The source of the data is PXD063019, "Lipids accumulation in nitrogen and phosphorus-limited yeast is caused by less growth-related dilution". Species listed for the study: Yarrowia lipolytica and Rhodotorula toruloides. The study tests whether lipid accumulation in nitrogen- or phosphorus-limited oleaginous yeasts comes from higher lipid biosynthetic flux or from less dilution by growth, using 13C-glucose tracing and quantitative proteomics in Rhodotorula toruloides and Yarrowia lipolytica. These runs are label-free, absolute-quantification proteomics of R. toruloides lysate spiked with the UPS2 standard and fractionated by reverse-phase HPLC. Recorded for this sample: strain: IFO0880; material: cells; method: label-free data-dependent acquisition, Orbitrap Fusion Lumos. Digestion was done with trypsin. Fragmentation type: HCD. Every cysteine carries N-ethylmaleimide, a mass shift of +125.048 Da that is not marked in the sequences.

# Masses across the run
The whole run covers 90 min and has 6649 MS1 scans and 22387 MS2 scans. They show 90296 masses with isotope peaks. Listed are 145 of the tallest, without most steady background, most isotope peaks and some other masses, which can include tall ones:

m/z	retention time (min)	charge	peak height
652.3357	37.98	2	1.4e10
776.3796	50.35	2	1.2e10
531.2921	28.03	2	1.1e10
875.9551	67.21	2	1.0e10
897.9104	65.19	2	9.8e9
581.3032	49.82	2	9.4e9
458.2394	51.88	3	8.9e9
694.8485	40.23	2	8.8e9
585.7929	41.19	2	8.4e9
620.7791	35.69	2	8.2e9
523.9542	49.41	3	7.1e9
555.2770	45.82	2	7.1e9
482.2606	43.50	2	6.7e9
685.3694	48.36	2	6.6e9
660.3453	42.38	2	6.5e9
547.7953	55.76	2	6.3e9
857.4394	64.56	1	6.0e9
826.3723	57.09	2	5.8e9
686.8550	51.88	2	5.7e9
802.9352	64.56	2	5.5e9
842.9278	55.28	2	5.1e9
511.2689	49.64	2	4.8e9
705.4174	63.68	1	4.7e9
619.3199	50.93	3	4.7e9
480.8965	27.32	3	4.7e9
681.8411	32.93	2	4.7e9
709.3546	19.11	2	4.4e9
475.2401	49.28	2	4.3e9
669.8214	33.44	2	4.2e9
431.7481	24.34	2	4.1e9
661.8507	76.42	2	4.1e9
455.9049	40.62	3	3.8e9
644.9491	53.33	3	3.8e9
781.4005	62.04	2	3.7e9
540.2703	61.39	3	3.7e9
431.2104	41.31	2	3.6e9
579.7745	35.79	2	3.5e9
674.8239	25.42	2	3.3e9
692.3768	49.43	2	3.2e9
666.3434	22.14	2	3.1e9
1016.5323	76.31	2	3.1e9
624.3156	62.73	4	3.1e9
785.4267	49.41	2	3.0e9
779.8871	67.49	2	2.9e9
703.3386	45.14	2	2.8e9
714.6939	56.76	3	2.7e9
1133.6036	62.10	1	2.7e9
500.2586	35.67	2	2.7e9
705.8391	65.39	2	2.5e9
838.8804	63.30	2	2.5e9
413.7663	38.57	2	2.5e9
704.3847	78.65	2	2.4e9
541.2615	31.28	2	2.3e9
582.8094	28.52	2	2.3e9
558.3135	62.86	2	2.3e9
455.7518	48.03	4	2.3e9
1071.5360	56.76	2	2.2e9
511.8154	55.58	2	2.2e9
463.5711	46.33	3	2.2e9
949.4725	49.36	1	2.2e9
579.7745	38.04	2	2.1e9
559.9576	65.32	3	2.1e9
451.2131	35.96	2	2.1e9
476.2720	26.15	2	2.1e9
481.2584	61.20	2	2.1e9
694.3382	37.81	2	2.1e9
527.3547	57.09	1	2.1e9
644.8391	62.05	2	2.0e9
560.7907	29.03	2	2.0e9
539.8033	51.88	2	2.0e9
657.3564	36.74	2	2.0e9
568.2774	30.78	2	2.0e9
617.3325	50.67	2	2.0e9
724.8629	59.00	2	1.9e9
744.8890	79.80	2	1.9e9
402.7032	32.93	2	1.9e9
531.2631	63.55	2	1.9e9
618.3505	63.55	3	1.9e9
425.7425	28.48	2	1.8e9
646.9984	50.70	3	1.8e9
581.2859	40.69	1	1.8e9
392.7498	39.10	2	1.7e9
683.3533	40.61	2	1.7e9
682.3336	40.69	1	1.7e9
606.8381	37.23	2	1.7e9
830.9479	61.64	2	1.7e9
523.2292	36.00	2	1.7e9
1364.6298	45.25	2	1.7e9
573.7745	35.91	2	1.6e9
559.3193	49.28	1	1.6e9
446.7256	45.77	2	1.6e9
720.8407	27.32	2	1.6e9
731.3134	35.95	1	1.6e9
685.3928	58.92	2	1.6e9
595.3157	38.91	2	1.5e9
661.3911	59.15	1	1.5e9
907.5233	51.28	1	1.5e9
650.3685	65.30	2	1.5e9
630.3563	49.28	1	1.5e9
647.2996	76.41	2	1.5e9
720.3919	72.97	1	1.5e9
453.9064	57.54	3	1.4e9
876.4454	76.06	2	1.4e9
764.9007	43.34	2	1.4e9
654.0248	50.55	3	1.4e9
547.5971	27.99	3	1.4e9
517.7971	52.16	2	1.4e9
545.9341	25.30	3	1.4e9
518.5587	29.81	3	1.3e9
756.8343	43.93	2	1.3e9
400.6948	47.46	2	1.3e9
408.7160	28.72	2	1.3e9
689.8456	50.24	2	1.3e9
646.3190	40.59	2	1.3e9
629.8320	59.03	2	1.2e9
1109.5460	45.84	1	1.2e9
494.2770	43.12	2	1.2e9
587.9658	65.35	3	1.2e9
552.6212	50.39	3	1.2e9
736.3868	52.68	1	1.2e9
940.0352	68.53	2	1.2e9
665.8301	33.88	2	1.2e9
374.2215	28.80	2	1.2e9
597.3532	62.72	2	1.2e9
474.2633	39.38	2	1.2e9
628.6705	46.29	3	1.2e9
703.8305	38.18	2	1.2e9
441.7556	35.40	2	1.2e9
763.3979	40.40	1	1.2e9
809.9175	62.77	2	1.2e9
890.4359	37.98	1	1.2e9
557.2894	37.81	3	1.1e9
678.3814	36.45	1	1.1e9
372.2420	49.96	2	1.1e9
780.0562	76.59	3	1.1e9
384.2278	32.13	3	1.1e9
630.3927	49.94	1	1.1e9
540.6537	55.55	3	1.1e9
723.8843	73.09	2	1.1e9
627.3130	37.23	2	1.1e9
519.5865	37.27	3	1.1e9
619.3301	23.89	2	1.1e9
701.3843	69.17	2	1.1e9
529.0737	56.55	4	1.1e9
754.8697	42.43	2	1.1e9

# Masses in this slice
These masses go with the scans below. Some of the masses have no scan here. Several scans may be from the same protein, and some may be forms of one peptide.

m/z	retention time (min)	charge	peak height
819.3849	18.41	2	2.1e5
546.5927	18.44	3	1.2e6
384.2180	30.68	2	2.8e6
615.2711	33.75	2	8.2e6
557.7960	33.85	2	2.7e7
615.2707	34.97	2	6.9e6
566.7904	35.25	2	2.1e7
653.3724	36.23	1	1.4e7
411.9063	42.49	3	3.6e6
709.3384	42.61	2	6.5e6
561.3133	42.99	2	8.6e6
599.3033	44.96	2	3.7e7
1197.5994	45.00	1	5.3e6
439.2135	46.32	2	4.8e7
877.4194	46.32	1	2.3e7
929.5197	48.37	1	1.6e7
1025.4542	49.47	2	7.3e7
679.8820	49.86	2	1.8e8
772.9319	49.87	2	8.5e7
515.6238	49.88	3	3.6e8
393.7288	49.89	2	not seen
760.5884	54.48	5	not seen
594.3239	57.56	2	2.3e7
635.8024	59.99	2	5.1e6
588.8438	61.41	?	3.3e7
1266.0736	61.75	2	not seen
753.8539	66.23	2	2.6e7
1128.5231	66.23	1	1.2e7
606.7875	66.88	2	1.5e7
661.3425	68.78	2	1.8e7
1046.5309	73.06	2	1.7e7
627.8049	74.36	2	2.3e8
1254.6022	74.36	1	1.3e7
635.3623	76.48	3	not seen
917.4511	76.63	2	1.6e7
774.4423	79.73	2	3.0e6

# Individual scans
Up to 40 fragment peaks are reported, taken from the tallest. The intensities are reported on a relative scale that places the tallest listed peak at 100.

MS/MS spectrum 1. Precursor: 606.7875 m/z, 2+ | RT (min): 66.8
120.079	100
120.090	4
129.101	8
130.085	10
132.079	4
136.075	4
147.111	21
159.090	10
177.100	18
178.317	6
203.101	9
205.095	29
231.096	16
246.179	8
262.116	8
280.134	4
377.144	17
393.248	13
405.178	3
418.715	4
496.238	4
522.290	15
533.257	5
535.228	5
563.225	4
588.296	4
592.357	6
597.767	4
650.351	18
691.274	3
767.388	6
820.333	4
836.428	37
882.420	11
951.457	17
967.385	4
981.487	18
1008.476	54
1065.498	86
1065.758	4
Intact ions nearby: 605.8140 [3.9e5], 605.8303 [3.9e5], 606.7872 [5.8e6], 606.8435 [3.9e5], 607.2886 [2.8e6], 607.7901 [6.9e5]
Peaks accounted for:
* 147.111 = y1 +K
* 246.179 = y2 +V
* 393.248 = y3 +F
* 522.290 = y4 +E
* 650.351 = y5 +Q
* 836.428 = y6 +W
* 418.715 = y6++
* 951.457 = y7 +D
* 1008.476 = y8 +G
* 1065.498 = y9 +G
* 533.257 = y9++
* 205.095 = b2 +FG
* 262.116 = b3 +G
* 377.144 = b4 +D
* 563.225 = b5 +W
* 691.274 = b6 +Q
* 820.333 = b7 +E
* 967.385 = b8 +F
* 129.101 = y1-H2O
* 130.085 = y1-NH3
* 496.238 = y8-NH3++
* 177.100 = a2
* 535.228 = a5
* 405.178 = int QEF
* 120.079 = imm(F)
* 159.090 = imm(W)
Best match: FGGDWQEFVK (high, 99%)
Source protein: FGENESH: predicted gene_12.300 protein (FGENESH: predicted gene_12.300, A0A0K3CKW6)

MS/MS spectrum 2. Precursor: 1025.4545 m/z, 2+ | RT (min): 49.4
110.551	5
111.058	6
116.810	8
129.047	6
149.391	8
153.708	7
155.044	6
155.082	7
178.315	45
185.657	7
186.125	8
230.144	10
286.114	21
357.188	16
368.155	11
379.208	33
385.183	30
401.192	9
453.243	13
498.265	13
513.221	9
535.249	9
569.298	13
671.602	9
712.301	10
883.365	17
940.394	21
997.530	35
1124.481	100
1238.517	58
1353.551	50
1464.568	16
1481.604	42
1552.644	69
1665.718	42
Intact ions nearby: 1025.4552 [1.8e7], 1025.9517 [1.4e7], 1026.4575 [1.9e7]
Peaks accounted for:
* 379.208 = y3 +GFR
* 712.301 = y6 +SMD
* 883.365 = y8 +GN
* 940.394 = y9 +G
* 1124.481 = y11 +PS
* 1238.517 = y12 +N
* 1353.551 = y13 +D
* 1481.604 = y14 +Q
* 1552.644 = y15 +A
* 1665.718 = y16 +L
* 286.114 = b3 +GNN
* 385.183 = b4 +V
* 498.265 = b5 +L
* 569.298 = b6 +A
* 1464.568 = y14-NH3
* 155.044 = b2-NH3
* 368.155 = b4-NH3
* 357.188 = a4
Best match: GNNVLAQDNPSGGNSMDGFR (high, 99%)
Source protein: Extracellular metalloproteinase (FGENESH: predicted gene_2.342, A0A0K3C9K7)

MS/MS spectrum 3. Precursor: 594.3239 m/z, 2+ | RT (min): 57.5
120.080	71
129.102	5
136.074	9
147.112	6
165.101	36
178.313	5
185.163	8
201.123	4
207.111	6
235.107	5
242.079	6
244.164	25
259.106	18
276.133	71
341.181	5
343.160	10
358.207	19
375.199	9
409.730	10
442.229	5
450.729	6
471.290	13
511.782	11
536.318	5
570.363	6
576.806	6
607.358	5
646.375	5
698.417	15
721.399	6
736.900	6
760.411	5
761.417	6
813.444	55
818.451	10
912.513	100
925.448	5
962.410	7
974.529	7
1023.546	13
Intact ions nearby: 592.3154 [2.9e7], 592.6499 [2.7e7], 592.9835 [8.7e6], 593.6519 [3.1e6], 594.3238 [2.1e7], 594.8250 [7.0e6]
Peaks accounted for:
* 147.112 = y1 +K
* 244.164 = y2 +P
* 358.207 = y3 +N
* 471.290 = y4 +L
* 570.363 = y5 +V
* 698.417 = y6 +Q
* 813.444 = y7 +D
* 912.513 = y8 +V
* 276.133 = b2 +FQ
* 375.199 = b3 +V
* 129.102 = y1-H2O
* 341.181 = y3-NH3
* 1023.546 = y9-NH3
* 511.782 = y9-H2O++
* 259.106 = b2-NH3
* 343.160 = int QVD
* 442.229 = int VDQV
* 120.080 = imm(F)
Best match: FQVDQVLNPK (high, 99%)
Source protein: BY PROTMAP: gi|472587984|gb|EMS25480.1| Exocyst complex, component Exoc1 [Rhodosporidium toruloides NP11] gi|647401513|emb|CDR47803.1| RHTO0S15e02168g1_1 [Rhodosporidium toruloides] (FGENESH: predicted gene_7.444, A0A0K3CGY4)
Likely co-fragmented peptide: KEDTPFEDPNATFIR/3 at m/z 593.96, with y4 536.318, y6 721.399, y7 818.451, b8 962.410

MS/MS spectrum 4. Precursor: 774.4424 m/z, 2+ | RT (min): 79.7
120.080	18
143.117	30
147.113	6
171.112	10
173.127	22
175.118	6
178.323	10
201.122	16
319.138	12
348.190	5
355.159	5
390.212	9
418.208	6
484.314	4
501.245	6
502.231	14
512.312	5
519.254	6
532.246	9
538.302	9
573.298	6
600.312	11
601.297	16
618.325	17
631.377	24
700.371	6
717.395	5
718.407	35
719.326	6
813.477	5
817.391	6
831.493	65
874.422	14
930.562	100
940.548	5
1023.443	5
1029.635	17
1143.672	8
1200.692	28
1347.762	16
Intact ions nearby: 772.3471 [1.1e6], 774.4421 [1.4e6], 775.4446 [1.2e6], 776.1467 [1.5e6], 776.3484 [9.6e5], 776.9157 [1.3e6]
Peaks accounted for:
* 147.113 = y1 +K
* 631.377 = y7
* 718.407 = y8 +S
* 831.493 = y9 +L
* 930.562 = y10 +V
* 1029.635 = y11 +V
* 1143.672 = y12 +N
* 1200.692 = y13 +G
* 1347.762 = y14 +F
* 201.122 = b2 +SL
* 348.190 = b3 +F
* 519.254 = b5 +GN
* 618.325 = b6 +V
* 717.395 = b7 +V
* 813.477 = y9-H2O
* 501.245 = b5-H2O
* 502.231 = b5-NH3
* 600.312 = b6-H2O
* 601.297 = b6-NH3
* 700.371 = b7-NH3
* 173.127 = a2
* 319.138 = int FGN
* 418.208 = int FGNV
* 120.080 = imm(F)
Best match: SLFGNVVLSGGGTLVK (high, 99%)
Source protein: BY PROTMAP: gi|472587163|gb|EMS24662.1| actin ii (Centractin-like protein) [Rhodosporidium toruloides NP11] gi|647394650|emb|CDR35883.1| RHTO0S01e09340g1_1 [Rhodosporidium toruloides] (FGENESH: predicted gene_2.468, A0A0K3C984)

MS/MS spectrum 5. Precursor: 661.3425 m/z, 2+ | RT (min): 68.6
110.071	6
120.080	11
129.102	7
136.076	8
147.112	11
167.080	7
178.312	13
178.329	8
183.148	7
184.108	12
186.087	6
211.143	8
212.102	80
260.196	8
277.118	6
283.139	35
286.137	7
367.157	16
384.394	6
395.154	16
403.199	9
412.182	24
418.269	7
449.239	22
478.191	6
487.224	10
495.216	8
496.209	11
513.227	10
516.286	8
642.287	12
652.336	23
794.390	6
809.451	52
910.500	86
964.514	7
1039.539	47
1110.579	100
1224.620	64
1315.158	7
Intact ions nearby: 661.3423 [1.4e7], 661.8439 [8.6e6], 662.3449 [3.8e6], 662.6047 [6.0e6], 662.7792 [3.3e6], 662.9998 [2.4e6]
Peaks accounted for:
* 147.112 = y1 +K
* 260.196 = y2 +I
* 809.451 = y7
* 910.500 = y8 +T
* 1039.539 = y9 +E
* 1110.579 = y10 +A
* 1224.620 = y11 +N
* 212.102 = b2 +PN
* 283.139 = b3 +A
* 412.182 = b4 +E
* 513.227 = b5 +T
* 129.102 = y1-H2O
* 395.154 = b4-NH3
* 495.216 = b5-H2O
* 642.287 = b6-H2O
* 184.108 = a2
* 652.336 = precursor-H2O++
* 186.087 = int NA
* 403.199 = int PFSA
* 120.080 = imm(F)
Best match: PNAETFPFSAIK (high, 99%)
Source protein: BY PROTMAP: gi|472587131|gb|EMS24630.1| kynurenine/2-aminoadipate aminotransferase [Rhodosporidium toruloides NP11] gi|647394683|emb|CDR35916.1| RHTO0S01e10088g1_1 [Rhodosporidium toruloides] (FGENESH: predicted gene_2.440, A0A0K3CA58)

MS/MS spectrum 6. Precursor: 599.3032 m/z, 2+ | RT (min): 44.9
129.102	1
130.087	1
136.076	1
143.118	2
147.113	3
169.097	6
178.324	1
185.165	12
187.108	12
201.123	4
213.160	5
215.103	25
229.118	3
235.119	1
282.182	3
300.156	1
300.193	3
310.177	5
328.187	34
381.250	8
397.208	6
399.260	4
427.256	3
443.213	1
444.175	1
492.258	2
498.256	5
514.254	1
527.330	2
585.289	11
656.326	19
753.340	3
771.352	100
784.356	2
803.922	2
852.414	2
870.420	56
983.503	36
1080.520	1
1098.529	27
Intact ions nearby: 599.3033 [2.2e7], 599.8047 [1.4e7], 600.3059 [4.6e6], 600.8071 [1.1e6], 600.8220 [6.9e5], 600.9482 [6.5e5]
Peaks accounted for:
* 147.113 = y1 +K
* 310.177 = y2 +Y
* 397.208 = y3 +S
* 498.256 = y4 +T
* 585.289 = y5 +S
* 656.326 = y6 +A
* 771.352 = y7 +D
* 870.420 = y8 +V
* 983.503 = y9 +L
* 492.258 = y9++
* 1098.529 = y10 +D
* 215.103 = b2 +VD
* 328.187 = b3 +L
* 427.256 = b4 +V
* 129.102 = y1-H2O
* 130.087 = y1-NH3
* 753.340 = y7-H2O
* 852.414 = y8-H2O
* 1080.520 = y10-H2O
* 187.108 = a2
* 300.193 = a3
* 399.260 = a4
* 185.165 = int LV-CO
* 201.123 = int DL-CO
* 213.160 = int LV
* 229.118 = int DL
* 443.213 = int DLVD
* 136.076 = imm(Y)
Best match: VDLVDASTSYK (high, 99%)
Source protein: Subtilisin-like serine protease (AAT19DRAFT_15014, A0A2T0A9F8)

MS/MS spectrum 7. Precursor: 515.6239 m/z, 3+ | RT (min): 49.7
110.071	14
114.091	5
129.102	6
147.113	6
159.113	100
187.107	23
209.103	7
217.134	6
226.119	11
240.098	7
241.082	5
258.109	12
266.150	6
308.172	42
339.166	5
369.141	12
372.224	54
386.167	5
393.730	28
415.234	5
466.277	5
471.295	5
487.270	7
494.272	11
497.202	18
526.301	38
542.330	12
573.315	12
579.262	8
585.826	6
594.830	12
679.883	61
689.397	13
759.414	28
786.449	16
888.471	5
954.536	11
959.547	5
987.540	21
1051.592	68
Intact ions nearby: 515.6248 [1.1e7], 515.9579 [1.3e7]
Peaks accounted for:
* 147.113 = y1 +K
* 372.224 = y3 +PQ
* 471.295 = y4 +V
* 542.330 = y5 +A
* 689.397 = y6 +F
* 786.449 = y7 +P
* 393.730 = y7++
* 954.536 = y9 +PA
* 1051.592 = y10 +P
* 526.301 = y10++
* 594.830 = y11++ +H
* 679.883 = y13++ +VA
* 187.107 = b2 +SV
* 494.272 = b5 +VAH
* 759.414 = b8 +PPA
* 129.102 = y1-H2O
* 573.315 = b6-H2O
* 159.113 = a2
* 466.277 = a5
* 209.103 = int AH
* 226.119 = int PQ
* 266.150 = int PPA
* 308.172 = int VAH
* 415.234 = int PFAV
* 110.071 = imm(H)
Best match: SVVAHPPAPFAVPQK (high, 99%)
Source protein: Uncharacterized protein (FGENESH: predicted gene_8.456, A0A0K3CJP3)

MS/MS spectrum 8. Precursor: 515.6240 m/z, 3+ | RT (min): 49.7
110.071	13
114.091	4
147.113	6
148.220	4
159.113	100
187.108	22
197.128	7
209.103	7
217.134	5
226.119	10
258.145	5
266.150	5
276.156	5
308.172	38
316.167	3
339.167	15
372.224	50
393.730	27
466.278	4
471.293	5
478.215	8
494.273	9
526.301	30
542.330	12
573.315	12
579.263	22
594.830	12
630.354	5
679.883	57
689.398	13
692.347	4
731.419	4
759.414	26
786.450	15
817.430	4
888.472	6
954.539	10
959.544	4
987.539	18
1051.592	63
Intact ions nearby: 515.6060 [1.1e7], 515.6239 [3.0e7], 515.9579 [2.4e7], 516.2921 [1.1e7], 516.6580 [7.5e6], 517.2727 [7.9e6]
The same precursor as scan 7 and at about the same time. The peaks in common include scan 7's y6, y7, y7++, y9, y10, y10++, y11++ and y13++.
Peaks accounted for:
* 147.113 = y1 +K
* 372.224 = y3 +PQ
* 471.293 = y4 +V
* 542.330 = y5 +A
* 689.398 = y6 +F
* 786.450 = y7 +P
* 393.730 = y7++
* 954.539 = y9 +PA
* 1051.592 = y10 +P
* 526.301 = y10++
* 594.830 = y11++ +H
* 630.354 = y12++ +A
* 679.883 = y13++ +V
* 187.108 = b2 +SV
* 494.273 = b5 +VAH
* 759.414 = b8 +PPA
* 258.145 = y2-NH3
* 573.315 = b6-H2O
* 159.113 = a2
* 466.278 = a5
* 731.419 = a8
* 197.128 = int VP
* 209.103 = int AH
* 226.119 = int PQ
* 266.150 = int PPA
* 308.172 = int VAH
* 316.167 = int APF
* 110.071 = imm(H)
Best match: SVVAHPPAPFAVPQK (high, 99%)
Source protein: Uncharacterized protein (FGENESH: predicted gene_8.456, A0A0K3CJP3)

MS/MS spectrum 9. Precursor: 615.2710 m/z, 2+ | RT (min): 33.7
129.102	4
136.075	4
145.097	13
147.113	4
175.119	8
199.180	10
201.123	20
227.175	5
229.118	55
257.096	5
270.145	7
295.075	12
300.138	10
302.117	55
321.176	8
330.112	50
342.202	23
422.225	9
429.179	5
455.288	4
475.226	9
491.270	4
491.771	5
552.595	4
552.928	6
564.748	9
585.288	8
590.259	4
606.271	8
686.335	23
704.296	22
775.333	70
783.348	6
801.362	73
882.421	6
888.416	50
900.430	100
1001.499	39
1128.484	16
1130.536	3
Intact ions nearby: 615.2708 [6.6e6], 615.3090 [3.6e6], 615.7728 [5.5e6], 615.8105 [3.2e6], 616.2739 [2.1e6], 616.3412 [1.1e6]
Peaks accounted for:
* 147.113 = y1 +K
* 321.176 = y3 +SS
* 422.225 = y4 +T
* 585.288 = y5 +Y
* 686.335 = y6 +T
* 801.362 = y7 +D
* 900.430 = y8 +V
* 1128.484 = y9 +C
* 564.748 = y9++
* 330.112 = b2 +TC
* 429.179 = b3 +V
* 129.102 = y1-H2O
* 783.348 = y7-H2O
* 882.421 = y8-H2O
* 302.117 = a2
* 606.271 = precursor-H2O++
* 136.075 = imm(Y)
Best match: TCVDTYTSSK (high, 99%)
Source protein: alpha-1,2-Mannosidase (AAT19DRAFT_8932, A0A2T0AIP5)

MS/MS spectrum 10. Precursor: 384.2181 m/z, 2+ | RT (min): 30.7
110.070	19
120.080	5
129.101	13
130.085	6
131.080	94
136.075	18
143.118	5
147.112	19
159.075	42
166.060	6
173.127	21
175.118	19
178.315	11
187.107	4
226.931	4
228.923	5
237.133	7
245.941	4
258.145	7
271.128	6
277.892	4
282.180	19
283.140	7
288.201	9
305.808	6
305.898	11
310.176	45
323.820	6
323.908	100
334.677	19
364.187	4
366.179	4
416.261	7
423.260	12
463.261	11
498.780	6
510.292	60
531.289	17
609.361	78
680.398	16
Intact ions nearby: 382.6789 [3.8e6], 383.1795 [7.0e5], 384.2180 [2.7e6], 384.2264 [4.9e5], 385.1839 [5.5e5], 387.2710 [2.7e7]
Peaks accounted for:
* 147.112 = y1 +K
* 310.176 = y2 +Y
* 423.260 = y3 +L
* 510.292 = y4 +S
* 609.361 = y5 +V
* 680.398 = y6 +A
* 159.075 = b2 +SA
* 258.145 = b3 +V
* 129.101 = y1-H2O
* 130.085 = y1-NH3
* 131.080 = a2
* 187.107 = int VS
* 364.187 = int SLY
* 136.075 = imm(Y)
Best match: SAVSLYK (fairly high, 95%)
Source protein: BY PROTMAP: gi|472587984|gb|EMS25480.1| Exocyst complex, component Exoc1 [Rhodosporidium toruloides NP11] gi|647401513|emb|CDR47803.1| RHTO0S15e02168g1_1 [Rhodosporidium toruloides] (FGENESH: predicted gene_7.444, A0A0K3CGY4)

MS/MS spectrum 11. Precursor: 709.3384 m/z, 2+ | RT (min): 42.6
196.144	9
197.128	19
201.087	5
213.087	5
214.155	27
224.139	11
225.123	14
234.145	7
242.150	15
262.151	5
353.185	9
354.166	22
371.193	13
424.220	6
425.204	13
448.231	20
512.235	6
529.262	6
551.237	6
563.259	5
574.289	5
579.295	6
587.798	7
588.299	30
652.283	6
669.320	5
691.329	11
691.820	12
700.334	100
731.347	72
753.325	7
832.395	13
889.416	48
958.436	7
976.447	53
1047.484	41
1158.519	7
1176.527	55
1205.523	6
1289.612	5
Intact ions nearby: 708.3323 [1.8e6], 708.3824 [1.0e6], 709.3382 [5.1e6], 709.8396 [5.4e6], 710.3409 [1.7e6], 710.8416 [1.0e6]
Peaks accounted for:
* 262.151 = y2 +SR
* 448.231 = y3 +W
* 563.259 = y4 +D
* 731.347 = y6 +PA
* 832.395 = y7 +T
* 889.416 = y8 +G
* 976.447 = y9 +S
* 1047.484 = y10 +A
* 1176.527 = y11 +E
* 1289.612 = y12 +L
* 242.150 = b2 +QL
* 371.193 = b3 +E
* 529.262 = b5 +AS
* 958.436 = y9-H2O
* 1158.519 = y11-H2O
* 224.139 = b2-H2O
* 225.123 = b2-NH3
* 353.185 = b3-H2O
* 354.166 = b3-NH3
* 424.220 = b4-H2O
* 425.204 = b4-NH3
* 512.235 = b5-NH3
* 669.320 = b7-H2O
* 214.155 = a2
* 700.334 = precursor-H2O++
* 201.087 = int EA
Best match: QLEASGTPADWSR (high, 99%)
Source protein: BY PROTMAP: gi|342320420|gb|EGU12360.1| Proteophosphoglycan ppg4 [Rhodotorula glutinis ATCC 204091] (FGENESH: predicted gene_7.408, A0A0K3CHP7)

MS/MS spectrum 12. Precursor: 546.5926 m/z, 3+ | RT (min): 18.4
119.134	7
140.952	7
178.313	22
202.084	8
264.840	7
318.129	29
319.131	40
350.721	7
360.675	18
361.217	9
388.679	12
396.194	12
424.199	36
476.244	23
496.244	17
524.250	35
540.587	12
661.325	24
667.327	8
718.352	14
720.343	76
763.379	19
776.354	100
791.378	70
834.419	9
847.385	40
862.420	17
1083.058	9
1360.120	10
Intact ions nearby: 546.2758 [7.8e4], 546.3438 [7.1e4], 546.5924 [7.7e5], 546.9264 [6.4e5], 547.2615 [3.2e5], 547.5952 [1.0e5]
Peaks accounted for:
* 361.217 = y3 +SVR
* 476.244 = y4 +D
* 661.325 = y6 +GQ
* 776.354 = y7 +N[Deamidated]
* 388.679 = y7++
* 847.385 = y8 +A
* 424.199 = y8++
* 720.343 = b8
* 360.675 = b8++
* 791.378 = b9 +A
* 396.194 = b9++
* 862.420 = b10 +A
* 763.379 = a9
* 834.419 = a10
* 540.587 = precursor-H2O+++
* 202.084 = int SGG
Best match: RFTSGGGGAAN[Deamidated]GQDSVR (fairly high, 90%)
Source protein: BY PROTMAP: gi|342320602|gb|EGU12541.1| Proteophosphoglycan 5 [Rhodotorula glutinis ATCC 204091] (FGENESH: predicted gene_1.31, A0A0K3C6S8)

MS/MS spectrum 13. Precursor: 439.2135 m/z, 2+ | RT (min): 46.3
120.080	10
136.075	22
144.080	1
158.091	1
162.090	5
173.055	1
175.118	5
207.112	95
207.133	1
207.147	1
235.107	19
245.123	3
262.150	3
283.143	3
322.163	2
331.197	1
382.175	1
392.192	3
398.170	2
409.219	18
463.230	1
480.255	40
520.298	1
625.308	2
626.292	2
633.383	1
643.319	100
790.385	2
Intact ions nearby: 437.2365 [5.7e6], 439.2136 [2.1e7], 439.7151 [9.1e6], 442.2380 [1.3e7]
Peaks accounted for:
* 175.118 = y1 +R
* 262.150 = y2 +S
* 409.219 = y3 +F
* 480.255 = y4 +A
* 643.319 = y5 +Y
* 322.163 = y5++
* 790.385 = y6 +F
* 235.107 = b2 +SF
* 398.170 = b3 +Y
* 158.091 = y1-NH3
* 245.123 = y2-NH3
* 392.192 = y3-NH3
* 463.230 = y4-NH3
* 625.308 = y5-H2O
* 626.292 = y5-NH3
* 207.112 = a2
* 382.175 = int FYA
* 120.080 = imm(F)
* 136.075 = imm(Y)
Best match: SFYAFSR (high, 99%)
Source protein: Amino acid permease (FGENESH: predicted gene_15.189, A0A0K3CQR4)

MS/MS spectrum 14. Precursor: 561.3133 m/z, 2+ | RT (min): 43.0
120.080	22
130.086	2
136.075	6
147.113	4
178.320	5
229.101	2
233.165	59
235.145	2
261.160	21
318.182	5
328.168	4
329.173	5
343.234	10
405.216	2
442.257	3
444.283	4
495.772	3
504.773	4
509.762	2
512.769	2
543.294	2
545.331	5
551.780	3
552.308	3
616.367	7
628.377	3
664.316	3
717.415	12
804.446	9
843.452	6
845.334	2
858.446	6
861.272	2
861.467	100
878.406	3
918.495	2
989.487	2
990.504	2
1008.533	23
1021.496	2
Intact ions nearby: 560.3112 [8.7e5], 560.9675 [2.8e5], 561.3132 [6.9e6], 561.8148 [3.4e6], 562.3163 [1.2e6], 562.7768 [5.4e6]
Peaks accounted for:
* 147.113 = y1 +K
* 343.234 = y3 +PV
* 444.283 = y4 +T
* 545.331 = y5 +T
* 616.367 = y6 +A
* 717.415 = y7 +T
* 804.446 = y8 +S
* 861.467 = y9 +G
* 1008.533 = y10 +F
* 504.773 = y10++
* 261.160 = b2 +LF
* 318.182 = b3 +G
* 405.216 = b4 +S
* 130.086 = y1-NH3
* 843.452 = y9-H2O
* 495.772 = y10-H2O++
* 233.165 = a2
* 552.308 = precursor-H2O++
* 120.080 = imm(F)
Best match: LFGSTATTPVK (high, 98%)
Source protein: Proteophosphoglycan ppg4 (FGENESH: predicted gene_6.331, A0A0K3CF14)

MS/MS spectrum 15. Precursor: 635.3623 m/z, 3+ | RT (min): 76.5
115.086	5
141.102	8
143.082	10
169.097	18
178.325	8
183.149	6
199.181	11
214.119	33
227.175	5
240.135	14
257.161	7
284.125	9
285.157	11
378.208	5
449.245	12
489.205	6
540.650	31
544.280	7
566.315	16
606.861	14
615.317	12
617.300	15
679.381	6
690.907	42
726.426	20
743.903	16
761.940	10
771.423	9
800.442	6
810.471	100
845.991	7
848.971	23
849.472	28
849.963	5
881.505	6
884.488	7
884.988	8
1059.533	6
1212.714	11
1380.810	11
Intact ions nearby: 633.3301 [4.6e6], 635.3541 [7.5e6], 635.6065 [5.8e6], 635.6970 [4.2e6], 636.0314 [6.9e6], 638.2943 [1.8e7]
Peaks accounted for:
* 1212.714 = y10
* 606.861 = y10++
* 1380.810 = y12 +PA
* 690.907 = y12++
* 726.426 = y13++ +A
* 761.940 = y14++ +A
* 810.471 = y15++ +P
* 845.991 = y16++ +A
* 881.505 = y17++ +A
* 143.082 = b2 +AA
* 214.119 = b3 +A
* 285.157 = b4 +A
* 771.423 = b10-H2O
* 115.086 = a2
* 257.161 = a4
* 141.102 = int AP-CO
* 169.097 = int AP
* 199.181 = int LI-CO
* 227.175 = int LI
* 240.135 = int AAP
Best match: AAAAPAAPAPSHYLITLLR (fairly high, 90%)
Source protein: Proteophosphoglycan ppg4 (FGENESH: predicted gene_15.32, A0A0K3CR01)

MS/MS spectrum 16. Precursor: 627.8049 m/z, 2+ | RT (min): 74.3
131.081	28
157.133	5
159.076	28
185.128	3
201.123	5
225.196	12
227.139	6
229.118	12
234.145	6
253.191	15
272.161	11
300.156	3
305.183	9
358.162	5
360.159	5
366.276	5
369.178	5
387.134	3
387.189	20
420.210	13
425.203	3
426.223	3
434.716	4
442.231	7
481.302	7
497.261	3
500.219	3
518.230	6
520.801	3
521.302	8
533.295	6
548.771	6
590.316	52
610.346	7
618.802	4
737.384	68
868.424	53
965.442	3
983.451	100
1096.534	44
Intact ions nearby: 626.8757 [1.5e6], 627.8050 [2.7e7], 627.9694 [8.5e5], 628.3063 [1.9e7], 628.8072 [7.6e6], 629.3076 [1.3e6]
Peaks accounted for:
* 234.145 = y2 +SK
* 305.183 = y3 +A
* 420.210 = y4 +D
* 533.295 = y5 +L
* 590.316 = y6 +G
* 737.384 = y7 +F
* 868.424 = y8 +M
* 434.716 = y8++
* 983.451 = y9 +D
* 1096.534 = y10 +L
* 548.771 = y10++
* 159.076 = b2 +SA
* 272.161 = b3 +L
* 387.189 = b4 +D
* 518.230 = b5 +M
* 965.442 = y9-H2O
* 369.178 = b4-H2O
* 500.219 = b5-H2O
* 131.081 = a2
* 618.802 = precursor-H2O++
* 157.133 = int AL-CO
* 185.128 = int AL
* 201.123 = int LD-CO
* 229.118 = int LD
* 300.156 = int ALD
* 360.159 = int LDM
Best match: SALDMFGLDASK (high, 99%)
Source protein: Uncharacterized protein (FGENESH: predicted gene_8.456, A0A0K3CJP3)

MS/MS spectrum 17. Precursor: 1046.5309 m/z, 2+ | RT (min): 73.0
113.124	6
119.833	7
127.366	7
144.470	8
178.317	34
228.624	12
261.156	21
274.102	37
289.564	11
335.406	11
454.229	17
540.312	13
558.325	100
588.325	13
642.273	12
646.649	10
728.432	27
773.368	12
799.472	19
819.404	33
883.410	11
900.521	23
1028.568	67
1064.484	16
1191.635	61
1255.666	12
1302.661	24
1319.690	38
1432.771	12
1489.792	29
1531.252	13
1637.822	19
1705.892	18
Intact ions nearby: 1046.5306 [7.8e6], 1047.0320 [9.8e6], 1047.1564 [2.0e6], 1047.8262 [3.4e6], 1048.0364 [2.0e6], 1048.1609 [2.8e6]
Peaks accounted for:
* 261.156 = y2 +NK
* 558.325 = y5 +PSL
* 728.432 = y7 +GL
* 799.472 = y8 +A
* 900.521 = y9 +T
* 1028.568 = y11 +GA
* 1191.635 = y12 +Y
* 1319.690 = y13 +Q
* 1432.771 = y14 +L
* 1489.792 = y15 +G
* 1705.892 = y17 +SE
* 274.102 = b3 +SDA
* 773.368 = b8
* 1064.484 = b10 +QY
* 540.312 = y5-H2O
* 1302.661 = y13-NH3
* 642.273 = b7-H2O
* 883.410 = b9-H2O
Best match: SDALSEGLQYGATAGLPSLNK (high, 99%)
Source protein: BY PROTMAP: gi|472587131|gb|EMS24630.1| kynurenine/2-aminoadipate aminotransferase [Rhodosporidium toruloides NP11] gi|647394683|emb|CDR35916.1| RHTO0S01e10088g1_1 [Rhodosporidium toruloides] (FGENESH: predicted gene_2.440, A0A0K3CA58)

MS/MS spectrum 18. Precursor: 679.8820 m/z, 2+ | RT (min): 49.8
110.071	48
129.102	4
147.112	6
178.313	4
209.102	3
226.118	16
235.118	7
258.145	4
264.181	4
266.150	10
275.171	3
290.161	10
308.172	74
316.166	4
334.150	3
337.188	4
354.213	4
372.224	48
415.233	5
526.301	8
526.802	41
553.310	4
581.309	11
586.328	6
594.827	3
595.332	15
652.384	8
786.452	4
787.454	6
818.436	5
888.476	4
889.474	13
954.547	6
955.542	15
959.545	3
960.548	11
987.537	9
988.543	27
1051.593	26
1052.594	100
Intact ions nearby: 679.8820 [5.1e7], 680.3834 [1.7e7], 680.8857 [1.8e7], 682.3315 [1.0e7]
Relative to scan 7, the neutral mass is about 186.10 Da lighter. The two peak together, so the shorter may have broken off the longer in the ion source. Shared peaks include scan 7's y1, y3, y7, y9, y10, y10++ and y11++. Moved by the same mass: that scan's b5 to 308.172 (b3 here).
Peaks accounted for:
* 147.112 = y1 +K
* 275.171 = y2 +Q
* 372.224 = y3 +P
* 786.452 = y7
* 954.547 = y9 +PA
* 1051.593 = y10 +P
* 526.301 = y10++
* 594.827 = y11++ +H
* 308.172 = b3 +VAH
* 888.476 = b9
* 987.537 = b10 +V
* 129.102 = y1-H2O
* 258.145 = y2-NH3
* 354.213 = y3-H2O
* 290.161 = b3-H2O
* 959.545 = a10
* 209.102 = int AH
* 226.118 = int PQ
* 235.118 = int HP
* 266.150 = int PPA
* 316.166 = int APF
* 415.233 = int PFAV
* 581.309 = int PPAPFA
* 110.071 = imm(H)
Best match: VAHPPAPFAVPQK (high, 99%)
Source protein: Uncharacterized protein (FGENESH: predicted gene_8.456, A0A0K3CJP3)

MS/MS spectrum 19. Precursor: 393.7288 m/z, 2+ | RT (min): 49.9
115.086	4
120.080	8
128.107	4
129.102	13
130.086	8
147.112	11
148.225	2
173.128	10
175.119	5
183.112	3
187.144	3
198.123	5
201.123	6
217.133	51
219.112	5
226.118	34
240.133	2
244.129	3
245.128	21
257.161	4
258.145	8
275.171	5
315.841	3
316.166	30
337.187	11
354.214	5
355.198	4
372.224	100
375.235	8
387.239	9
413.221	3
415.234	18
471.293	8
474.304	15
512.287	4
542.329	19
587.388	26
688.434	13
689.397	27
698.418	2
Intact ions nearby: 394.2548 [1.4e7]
Compared with scan 18, the neutral mass is about 572.31 Da lighter. The peaks in common include that scan's y1, y2 and y3. Moved by the same mass: that scan's b9 to 316.166 (b3 here), b10 to 415.234 (b4 here).
Peaks accounted for:
* 147.112 = y1 +K
* 275.171 = y2 +Q
* 372.224 = y3 +P
* 471.293 = y4 +V
* 542.329 = y5 +A
* 689.397 = y6 +F
* 245.128 = b2 +PF
* 316.166 = b3 +A
* 415.234 = b4 +V
* 512.287 = b5 +P
* 129.102 = y1-H2O
* 130.086 = y1-NH3
* 257.161 = y2-H2O
* 258.145 = y2-NH3
* 354.214 = y3-H2O
* 355.198 = y3-NH3
* 217.133 = a2
* 387.239 = a4
* 198.123 = int PQ-CO
* 219.112 = int FA
* 226.118 = int PQ
* 120.080 = imm(F)
Best match: PFAVPQK (high, 99%)
Source protein: Uncharacterized protein (FGENESH: predicted gene_8.456, A0A0K3CJP3)

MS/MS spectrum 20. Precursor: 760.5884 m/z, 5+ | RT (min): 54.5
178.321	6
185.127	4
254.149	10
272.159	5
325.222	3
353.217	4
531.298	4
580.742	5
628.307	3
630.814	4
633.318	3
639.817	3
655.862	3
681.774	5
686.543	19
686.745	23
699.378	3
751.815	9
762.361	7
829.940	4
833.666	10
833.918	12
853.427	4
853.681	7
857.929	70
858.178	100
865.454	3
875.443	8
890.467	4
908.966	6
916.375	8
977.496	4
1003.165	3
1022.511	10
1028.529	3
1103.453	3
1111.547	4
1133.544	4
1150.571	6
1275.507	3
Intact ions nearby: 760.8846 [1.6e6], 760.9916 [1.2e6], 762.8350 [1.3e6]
Peaks accounted for:
* 655.862 = y13++
* 699.378 = y14++ +S
* 829.940 = y16++ +NF
* 865.454 = y17++ +A
* 908.966 = y18++ +S
* 977.496 = y19++ +H
* 1003.165 = y29+++
* 185.127 = b2 +LA
* 272.159 = b3 +S
* 254.149 = b3-H2O
* 353.217 = b4-H2O
Best match: LASVPPQVSDQALHEATTHSANFSASTSTPARPVPAR (fairly high, 90%)
Source protein: Uncharacterized protein (FGENESH: predicted gene_1.2, A0A0K3CAG7)

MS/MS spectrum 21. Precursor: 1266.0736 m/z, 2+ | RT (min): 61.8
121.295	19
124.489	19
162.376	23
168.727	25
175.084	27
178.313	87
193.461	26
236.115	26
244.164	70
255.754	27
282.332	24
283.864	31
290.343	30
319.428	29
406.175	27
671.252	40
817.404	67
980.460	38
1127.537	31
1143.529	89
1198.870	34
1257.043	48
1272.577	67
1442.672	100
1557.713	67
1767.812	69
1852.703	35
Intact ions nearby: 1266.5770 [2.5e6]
Peaks accounted for:
* 244.164 = y2 +PK
* 817.404 = y9
* 980.460 = y10 +Y
* 1143.529 = y11 +Y
* 1272.577 = y12 +E
* 1442.672 = y14 +GL
* 1557.713 = y15 +D
* 1767.812 = y17 +PI
Best match: EGSSSTASGPIDGLEYYGSDAAATPK (fairly high, 90%)
Source protein: Proteophosphoglycan ppg4 (FGENESH: predicted gene_6.331, A0A0K3CF14)

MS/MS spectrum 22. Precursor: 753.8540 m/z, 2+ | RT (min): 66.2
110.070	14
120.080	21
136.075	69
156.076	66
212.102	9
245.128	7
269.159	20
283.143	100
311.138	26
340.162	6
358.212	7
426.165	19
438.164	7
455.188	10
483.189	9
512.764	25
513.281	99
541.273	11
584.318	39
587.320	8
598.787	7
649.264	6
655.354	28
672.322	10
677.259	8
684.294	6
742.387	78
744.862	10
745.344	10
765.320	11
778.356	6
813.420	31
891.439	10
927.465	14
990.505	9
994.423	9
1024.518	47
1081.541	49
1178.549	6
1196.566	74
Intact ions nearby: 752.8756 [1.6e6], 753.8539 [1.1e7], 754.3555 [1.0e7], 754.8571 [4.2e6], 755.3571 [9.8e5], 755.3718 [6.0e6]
Peaks accounted for:
* 156.076 = y1 +H
* 269.159 = y2 +L
* 513.281 = y4 +PF
* 584.318 = y5 +A
* 655.354 = y6 +A
* 742.387 = y7 +S
* 813.420 = y8 +A
* 927.465 = y9 +N
* 1024.518 = y10 +P
* 512.764 = y10++
* 1081.541 = y11 +G
* 541.273 = y11++
* 1196.566 = y12 +D
* 598.787 = y12++
* 672.322 = y13++ +F
* 311.138 = b2 +YF
* 426.165 = b3 +D
* 483.189 = b4 +G
* 765.320 = b7 +PNA
* 994.423 = b10 +SAA
* 1178.549 = y12-H2O
* 677.259 = b6-NH3
* 283.143 = a2
* 455.188 = a4
* 745.344 = precursor-NH3++
* 212.102 = int PN
* 245.128 = int PF
* 340.162 = int GPNA
* 358.212 = int PFL
* 110.070 = imm(H)
* 120.080 = imm(F)
* 136.075 = imm(Y)
Best match: YFDGPNASAAPFLH (high, 99%)
Source protein: BY PROTMAP: gi|472585380|gb|EMS22934.1| F-type H+-transporting ATPase subunit f [Rhodosporidium toruloides NP11] (FGENESH: predicted gene_11.225, A0A0K3CLQ4)

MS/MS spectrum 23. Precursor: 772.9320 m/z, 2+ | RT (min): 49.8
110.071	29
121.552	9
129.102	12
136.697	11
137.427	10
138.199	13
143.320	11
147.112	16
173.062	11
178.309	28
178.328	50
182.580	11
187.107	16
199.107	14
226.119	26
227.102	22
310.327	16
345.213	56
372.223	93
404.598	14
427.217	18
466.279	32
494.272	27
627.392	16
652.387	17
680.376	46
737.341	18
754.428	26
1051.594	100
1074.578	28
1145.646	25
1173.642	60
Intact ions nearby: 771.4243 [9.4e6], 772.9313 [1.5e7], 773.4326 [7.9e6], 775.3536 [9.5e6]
The same neutral mass as scan 7, in a different charge state and at about the same time. Recurring here: that scan's b2, b5, y1, y3 and y10.
Peaks accounted for:
* 147.112 = y1 +K
* 372.223 = y3 +PQ
* 1051.594 = y10
* 187.107 = b2 +SV
* 494.272 = b5 +VAH
* 1074.578 = b11
* 1173.642 = b12 +V
* 129.102 = y1-H2O
* 466.279 = a5
* 1145.646 = a12
* 226.119 = int PQ
* 110.071 = imm(H)
Best match: SVVAHPPAPFAVPQK (fairly high, 90%)
Source protein: Uncharacterized protein (FGENESH: predicted gene_8.456, A0A0K3CJP3)

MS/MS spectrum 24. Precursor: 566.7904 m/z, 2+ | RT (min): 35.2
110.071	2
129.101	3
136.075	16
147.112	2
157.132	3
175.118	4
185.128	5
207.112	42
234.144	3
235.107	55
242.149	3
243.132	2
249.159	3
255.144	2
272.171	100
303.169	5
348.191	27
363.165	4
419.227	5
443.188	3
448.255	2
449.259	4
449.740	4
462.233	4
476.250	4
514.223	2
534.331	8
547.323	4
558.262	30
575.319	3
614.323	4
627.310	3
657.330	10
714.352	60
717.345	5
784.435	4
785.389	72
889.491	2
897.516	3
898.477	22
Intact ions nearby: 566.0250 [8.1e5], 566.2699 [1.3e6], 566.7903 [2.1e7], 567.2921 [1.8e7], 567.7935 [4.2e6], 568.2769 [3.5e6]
Peaks accounted for:
* 175.118 = y1 +R
* 272.171 = y2 +P
* 558.262 = y5 +GND
* 657.330 = y6 +V
* 714.352 = y7 +G
* 785.389 = y8 +A
* 898.477 = y9 +I
* 449.740 = y9++
* 235.107 = b2 +AY
* 348.191 = b3 +I
* 419.227 = b4 +A
* 476.250 = b5 +G
* 575.319 = b6 +V
* 255.144 = y2-NH3
* 614.323 = b7-H2O
* 207.112 = a2
* 448.255 = a5
* 547.323 = a6
* 157.132 = int IA-CO
* 185.128 = int IA
* 242.149 = int IAG
* 136.075 = imm(Y)
Best match: AYIAGVGNDPR (high, 99%)
Source protein: Cryptochrome DASH (FGENESH: predicted gene_2.527, A0A0K3CA16)

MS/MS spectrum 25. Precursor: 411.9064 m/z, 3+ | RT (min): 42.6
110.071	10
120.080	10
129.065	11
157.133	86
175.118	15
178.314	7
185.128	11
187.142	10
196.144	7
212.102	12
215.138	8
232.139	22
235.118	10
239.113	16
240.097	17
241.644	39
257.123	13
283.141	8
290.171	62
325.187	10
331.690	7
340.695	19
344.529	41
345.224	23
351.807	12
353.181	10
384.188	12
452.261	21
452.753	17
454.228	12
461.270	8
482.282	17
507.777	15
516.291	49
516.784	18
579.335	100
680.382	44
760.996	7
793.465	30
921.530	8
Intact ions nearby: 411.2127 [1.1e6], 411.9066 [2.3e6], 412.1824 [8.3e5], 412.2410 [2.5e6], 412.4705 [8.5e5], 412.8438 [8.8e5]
Peaks accounted for:
* 175.118 = y1 +R
* 232.139 = y2 +G
* 345.224 = y3 +L
* 482.282 = y4 +H
* 241.644 = y4++
* 579.335 = y5 +P
* 290.171 = y5++
* 680.382 = y6 +T
* 340.695 = y6++
* 793.465 = y7 +I
* 921.530 = y8 +Q
* 461.270 = y8++
* 185.128 = b2 +AL
* 331.690 = y6-H2O++
* 452.261 = y8-H2O++
* 452.753 = y8-NH3++
* 516.291 = y9-H2O++
* 516.784 = y9-NH3++
* 157.133 = a2
* 187.142 = int IT-CO
* 215.138 = int IT
* 235.118 = int PH
* 257.123 = int QQ
* 110.071 = imm(H)
Best match: ALQQITPHLGR (high, 99%)
Source protein: BY PROTMAP: gi|472587984|gb|EMS25480.1| Exocyst complex, component Exoc1 [Rhodosporidium toruloides NP11] gi|647401513|emb|CDR47803.1| RHTO0S15e02168g1_1 [Rhodosporidium toruloides] (FGENESH: predicted gene_7.444, A0A0K3CGY4)

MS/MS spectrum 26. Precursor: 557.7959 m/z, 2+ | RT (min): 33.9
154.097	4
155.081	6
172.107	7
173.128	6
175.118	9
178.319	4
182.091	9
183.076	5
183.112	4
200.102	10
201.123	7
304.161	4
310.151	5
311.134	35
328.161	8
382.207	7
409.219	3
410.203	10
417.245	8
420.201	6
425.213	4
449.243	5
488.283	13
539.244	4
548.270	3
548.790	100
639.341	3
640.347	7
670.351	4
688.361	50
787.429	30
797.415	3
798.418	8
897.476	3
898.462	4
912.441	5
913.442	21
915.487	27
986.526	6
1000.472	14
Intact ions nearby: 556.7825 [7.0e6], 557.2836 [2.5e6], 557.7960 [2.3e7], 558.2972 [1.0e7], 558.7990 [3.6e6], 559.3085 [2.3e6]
Peaks accounted for:
* 175.118 = y1 +R
* 304.161 = y2 +E
* 417.245 = y3 +L
* 488.283 = y4 +A
* 688.361 = y6 +EA
* 787.429 = y7 +V
* 915.487 = y8 +Q
* 986.526 = y9 +A
* 200.102 = b2 +QA
* 328.161 = b3 +Q
* 670.351 = y6-H2O
* 897.476 = y8-H2O
* 898.462 = y8-NH3
* 449.243 = y8-H2O++
* 182.091 = b2-H2O
* 183.076 = b2-NH3
* 310.151 = b3-H2O
* 311.134 = b3-NH3
* 409.219 = b4-H2O
* 410.203 = b4-NH3
* 539.244 = b5-NH3
* 172.107 = a2
* 548.790 = precursor-H2O++
Best match: QAQVEAALER (high, 99%)
Source protein: Uncharacterized protein (Rt10032_c13g4991, A0A511KN79)

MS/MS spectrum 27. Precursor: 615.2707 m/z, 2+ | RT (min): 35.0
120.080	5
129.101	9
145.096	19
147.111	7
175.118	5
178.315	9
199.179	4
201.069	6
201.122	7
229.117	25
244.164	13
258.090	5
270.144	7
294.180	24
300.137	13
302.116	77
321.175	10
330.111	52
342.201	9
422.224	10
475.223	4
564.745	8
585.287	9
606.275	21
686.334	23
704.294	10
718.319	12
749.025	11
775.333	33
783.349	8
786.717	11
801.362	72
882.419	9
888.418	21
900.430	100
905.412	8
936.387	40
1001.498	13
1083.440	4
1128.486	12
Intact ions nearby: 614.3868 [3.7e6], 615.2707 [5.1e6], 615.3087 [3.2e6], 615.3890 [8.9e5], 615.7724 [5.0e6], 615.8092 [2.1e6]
Same precursor as scan 9. Recurring here: scan 9's y3, y4, y5, y6, y7, y8, y9 and y9++.
Peaks accounted for:
* 147.111 = y1 +K
* 321.175 = y3 +SS
* 422.224 = y4 +T
* 585.287 = y5 +Y
* 686.334 = y6 +T
* 801.362 = y7 +D
* 900.430 = y8 +V
* 1128.486 = y9 +C
* 564.745 = y9++
* 330.111 = b2 +TC
* 129.101 = y1-H2O
* 783.349 = y7-H2O
* 882.419 = y8-H2O
* 302.116 = a2
Best match: TCVDTYTSSK (high, 99%)
Source protein: alpha-1,2-Mannosidase (AAT19DRAFT_8932, A0A2T0AIP5)

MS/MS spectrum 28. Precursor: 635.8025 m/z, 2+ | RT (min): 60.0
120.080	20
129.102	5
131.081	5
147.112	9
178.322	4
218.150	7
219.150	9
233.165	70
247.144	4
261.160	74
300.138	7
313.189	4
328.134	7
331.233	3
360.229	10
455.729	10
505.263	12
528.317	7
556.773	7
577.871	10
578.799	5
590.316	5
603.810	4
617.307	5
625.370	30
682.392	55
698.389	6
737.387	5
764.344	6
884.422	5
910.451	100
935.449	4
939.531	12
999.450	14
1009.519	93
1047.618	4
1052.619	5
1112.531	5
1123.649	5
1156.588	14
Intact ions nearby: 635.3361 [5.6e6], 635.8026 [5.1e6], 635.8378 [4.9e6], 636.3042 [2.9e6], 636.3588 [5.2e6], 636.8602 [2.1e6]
Compared with scan 16, this peptide measures about 16.00 Da heavier. Shared peaks include that scan's y6 and y7. Moved by the same mass, divided by the ion's charge: scan 16's y8 to 884.422, y9 to 999.450, y10 to 1112.531, y10++ to 556.773.
Peaks accounted for:
* 147.112 = y1 +K
* 590.316 = y6
* 737.387 = y7 +F
* 884.422 = y8 +M[Oxidation]
* 999.450 = y9 +D
* 1112.531 = y10 +L
* 556.773 = y10++
* 129.102 = y1-H2O
* 935.449 = y9-CH4SO
* 131.081 = a2
* 603.810 = precursor-CH4SO++
* 120.080 = imm(F)
Best match: SALDM[Oxidation]FGLDASK (fairly high, 90%)
Source protein: Uncharacterized protein (FGENESH: predicted gene_8.456, A0A0K3CJP3)
Likely co-fragmented peptide: IFVCGPPGQVK/2 at m/z 635.34, with b2 261.160, b3 360.229, y5 528.317, y6 625.370, y7 682.392, y8 910.451, y9 1009.519, y10 1156.588

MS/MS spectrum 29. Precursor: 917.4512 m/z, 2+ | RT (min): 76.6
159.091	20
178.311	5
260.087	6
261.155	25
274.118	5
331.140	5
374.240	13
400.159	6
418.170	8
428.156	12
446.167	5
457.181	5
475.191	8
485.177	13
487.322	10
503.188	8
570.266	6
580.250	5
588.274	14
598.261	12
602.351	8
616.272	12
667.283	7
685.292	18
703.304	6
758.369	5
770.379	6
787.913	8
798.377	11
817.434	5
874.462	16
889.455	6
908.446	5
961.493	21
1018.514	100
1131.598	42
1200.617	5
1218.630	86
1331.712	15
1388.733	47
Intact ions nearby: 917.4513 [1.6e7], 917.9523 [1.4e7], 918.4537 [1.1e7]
Peaks accounted for:
* 261.155 = y2 +NK
* 374.240 = y3 +I
* 487.322 = y4 +L
* 602.351 = y5 +D
* 817.434 = y7 +SQ
* 874.462 = y8 +G
* 961.493 = y9 +S
* 1018.514 = y10 +G
* 1131.598 = y11 +L
* 1218.630 = y12 +S
* 1331.712 = y13 +L
* 1388.733 = y14 +G
* 787.913 = y15++ +W
* 260.087 = b3 +DGS
* 446.167 = b4 +W
* 503.188 = b5 +G
* 616.272 = b6 +L
* 703.304 = b7 +S
* 1200.617 = y12-H2O
* 428.156 = b4-H2O
* 485.177 = b5-H2O
* 598.261 = b6-H2O
* 685.292 = b7-H2O
* 798.377 = b8-H2O
* 418.170 = a4
* 475.191 = a5
* 588.274 = a6
* 908.446 = precursor-H2O++
* 274.118 = int SW
* 331.140 = int GSW
* 159.091 = imm(W)
Best match: DGSWGLSLGSGSQDLINK (high, 99%)
Source protein: BY PROTMAP: gi|472587131|gb|EMS24630.1| kynurenine/2-aminoadipate aminotransferase [Rhodosporidium toruloides NP11] gi|647394683|emb|CDR35916.1| RHTO0S01e10088g1_1 [Rhodosporidium toruloides] (FGENESH: predicted gene_2.440, A0A0K3CA58)

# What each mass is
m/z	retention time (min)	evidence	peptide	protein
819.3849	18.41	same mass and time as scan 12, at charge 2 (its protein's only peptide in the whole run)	RFTSGGGGAAN[Deamidated]GQDSVR	BY PROTMAP: gi|342320602|gb|EGU12541.1| Proteophosphoglycan 5 [Rhodotorula glutinis ATCC 204091] (A0A0K3C6S8) (rests on one peptide)
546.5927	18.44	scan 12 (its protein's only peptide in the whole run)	RFTSGGGGAAN[Deamidated]GQDSVR	BY PROTMAP: gi|342320602|gb|EGU12541.1| Proteophosphoglycan 5 [Rhodotorula glutinis ATCC 204091] (A0A0K3C6S8) (rests on one peptide)
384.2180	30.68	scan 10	SAVSLYK	BY PROTMAP: gi|472587984|gb|EMS25480.1| Exocyst complex, component Exoc1 [Rhodosporidium toruloides NP11] gi|647401513|emb|CDR47803.1| RHTO0S15e02168g1_1 [Rhodosporidium toruloides] (A0A0K3CGY4)
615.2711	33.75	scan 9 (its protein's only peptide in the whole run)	TCVDTYTSSK	alpha-1,2-Mannosidase (A0A2T0AIP5) (rests on one peptide)
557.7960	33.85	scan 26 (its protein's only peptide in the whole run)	QAQVEAALER	Uncharacterized protein (A0A511KN79) (rests on one peptide)
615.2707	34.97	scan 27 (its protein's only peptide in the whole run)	TCVDTYTSSK	alpha-1,2-Mannosidase (A0A2T0AIP5) (rests on one peptide)
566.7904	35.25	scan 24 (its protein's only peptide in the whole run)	AYIAGVGNDPR	Cryptochrome DASH (A0A0K3CA16) (rests on one peptide)
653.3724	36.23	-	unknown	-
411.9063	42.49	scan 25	ALQQITPHLGR	BY PROTMAP: gi|472587984|gb|EMS25480.1| Exocyst complex, component Exoc1 [Rhodosporidium toruloides NP11] gi|647401513|emb|CDR47803.1| RHTO0S15e02168g1_1 [Rhodosporidium toruloides] (A0A0K3CGY4)
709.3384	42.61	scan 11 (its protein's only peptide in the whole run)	QLEASGTPADWSR	BY PROTMAP: gi|342320420|gb|EGU12360.1| Proteophosphoglycan ppg4 [Rhodotorula glutinis ATCC 204091] (A0A0K3CHP7) (rests on one peptide)
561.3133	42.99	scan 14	LFGSTATTPVK	Proteophosphoglycan ppg4 (A0A0K3CF14)
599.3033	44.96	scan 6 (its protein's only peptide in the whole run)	VDLVDASTSYK	Subtilisin-like serine protease (A0A2T0A9F8) (rests on one peptide)
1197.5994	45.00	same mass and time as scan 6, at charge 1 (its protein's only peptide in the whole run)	VDLVDASTSYK	Subtilisin-like serine protease (A0A2T0A9F8) (rests on one peptide)
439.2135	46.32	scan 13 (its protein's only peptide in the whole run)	SFYAFSR	Amino acid permease (A0A0K3CQR4) (rests on one peptide)
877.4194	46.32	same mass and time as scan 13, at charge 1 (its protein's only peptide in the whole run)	SFYAFSR	Amino acid permease (A0A0K3CQR4) (rests on one peptide)
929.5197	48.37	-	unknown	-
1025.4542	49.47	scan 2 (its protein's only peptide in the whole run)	GNNVLAQDNPSGGNSMDGFR	Extracellular metalloproteinase (A0A0K3C9K7) (rests on one peptide)
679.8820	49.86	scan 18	VAHPPAPFAVPQK	Uncharacterized protein (A0A0K3CJP3)
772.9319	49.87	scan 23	SVVAHPPAPFAVPQK	Uncharacterized protein (A0A0K3CJP3)
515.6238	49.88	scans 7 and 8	SVVAHPPAPFAVPQK	Uncharacterized protein (A0A0K3CJP3)
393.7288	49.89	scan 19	PFAVPQK	Uncharacterized protein (A0A0K3CJP3)
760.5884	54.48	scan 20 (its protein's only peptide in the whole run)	LASVPPQVSDQALHEATTHSANFSASTSTPARPVPAR	Uncharacterized protein (A0A0K3CAG7) (rests on one peptide)
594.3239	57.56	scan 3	FQVDQVLNPK	BY PROTMAP: gi|472587984|gb|EMS25480.1| Exocyst complex, component Exoc1 [Rhodosporidium toruloides NP11] gi|647401513|emb|CDR47803.1| RHTO0S15e02168g1_1 [Rhodosporidium toruloides] (A0A0K3CGY4)
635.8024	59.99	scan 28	SALDM[Oxidation]FGLDASK	Uncharacterized protein (A0A0K3CJP3)
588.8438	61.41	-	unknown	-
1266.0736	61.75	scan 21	EGSSSTASGPIDGLEYYGSDAAATPK	Proteophosphoglycan ppg4 (A0A0K3CF14)
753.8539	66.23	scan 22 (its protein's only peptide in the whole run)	YFDGPNASAAPFLH	BY PROTMAP: gi|472585380|gb|EMS22934.1| F-type H+-transporting ATPase subunit f [Rhodosporidium toruloides NP11] (A0A0K3CLQ4) (rests on one peptide)
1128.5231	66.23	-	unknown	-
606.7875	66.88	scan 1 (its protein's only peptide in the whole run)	FGGDWQEFVK	FGENESH: predicted gene_12.300 protein (A0A0K3CKW6) (rests on one peptide)
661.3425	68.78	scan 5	PNAETFPFSAIK	BY PROTMAP: gi|472587131|gb|EMS24630.1| kynurenine/2-aminoadipate aminotransferase [Rhodosporidium toruloides NP11] gi|647394683|emb|CDR35916.1| RHTO0S01e10088g1_1 [Rhodosporidium toruloides] (A0A0K3CA58)
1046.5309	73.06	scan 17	SDALSEGLQYGATAGLPSLNK	BY PROTMAP: gi|472587131|gb|EMS24630.1| kynurenine/2-aminoadipate aminotransferase [Rhodosporidium toruloides NP11] gi|647394683|emb|CDR35916.1| RHTO0S01e10088g1_1 [Rhodosporidium toruloides] (A0A0K3CA58)
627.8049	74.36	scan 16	SALDMFGLDASK	Uncharacterized protein (A0A0K3CJP3)
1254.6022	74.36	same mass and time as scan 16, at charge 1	SALDMFGLDASK	Uncharacterized protein (A0A0K3CJP3)
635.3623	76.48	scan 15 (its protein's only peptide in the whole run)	AAAAPAAPAPSHYLITLLR	Proteophosphoglycan ppg4 (A0A0K3CR01) (rests on one peptide)
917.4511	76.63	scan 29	DGSWGLSLGSGSQDLINK	BY PROTMAP: gi|472587131|gb|EMS24630.1| kynurenine/2-aminoadipate aminotransferase [Rhodosporidium toruloides NP11] gi|647394683|emb|CDR35916.1| RHTO0S01e10088g1_1 [Rhodosporidium toruloides] (A0A0K3CA58)
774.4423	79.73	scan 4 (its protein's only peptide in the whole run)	SLFGNVVLSGGGTLVK	BY PROTMAP: gi|472587163|gb|EMS24662.1| actin ii (Centractin-like protein) [Rhodosporidium toruloides NP11] gi|647394650|emb|CDR35883.1| RHTO0S01e09340g1_1 [Rhodosporidium toruloides] (A0A0K3C984) (rests on one peptide)

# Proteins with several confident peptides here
- Scans 3, 10 and 25: 3 peptides of BY PROTMAP: gi|472587984|gb|EMS25480.1| Exocyst complex, component Exoc1 [Rhodosporidium toruloides NP11] gi|647401513|emb|CDR47803.1| RHTO0S15e02168g1_1 [Rhodosporidium toruloides] (FGENESH: predicted gene_7.444, A0A0K3CGY4). These scans cover residues 582-588, 632-641 and 768-778 of its 1164 residues.
- Scans 5, 17 and 29: 3 peptides of BY PROTMAP: gi|472587131|gb|EMS24630.1| kynurenine/2-aminoadipate aminotransferase [Rhodosporidium toruloides NP11] gi|647394683|emb|CDR35916.1| RHTO0S01e10088g1_1 [Rhodosporidium toruloides] (FGENESH: predicted gene_2.440, A0A0K3CA58). These scans cover residues 46-57, 76-96 and 111-128 of its 441 residues.
- Scans 7, 8, 16, 18, 19, 23 and 28: 4 peptides of Uncharacterized protein (FGENESH: predicted gene_8.456, A0A0K3CJP3). These scans cover residues 34-48 and 128-139 of its 172 residues.
- Scans 14 and 21: 2 peptides of Proteophosphoglycan ppg4 (FGENESH: predicted gene_6.331, A0A0K3CF14). These scans cover residues 445-455 and 663-688 of its 1643 residues.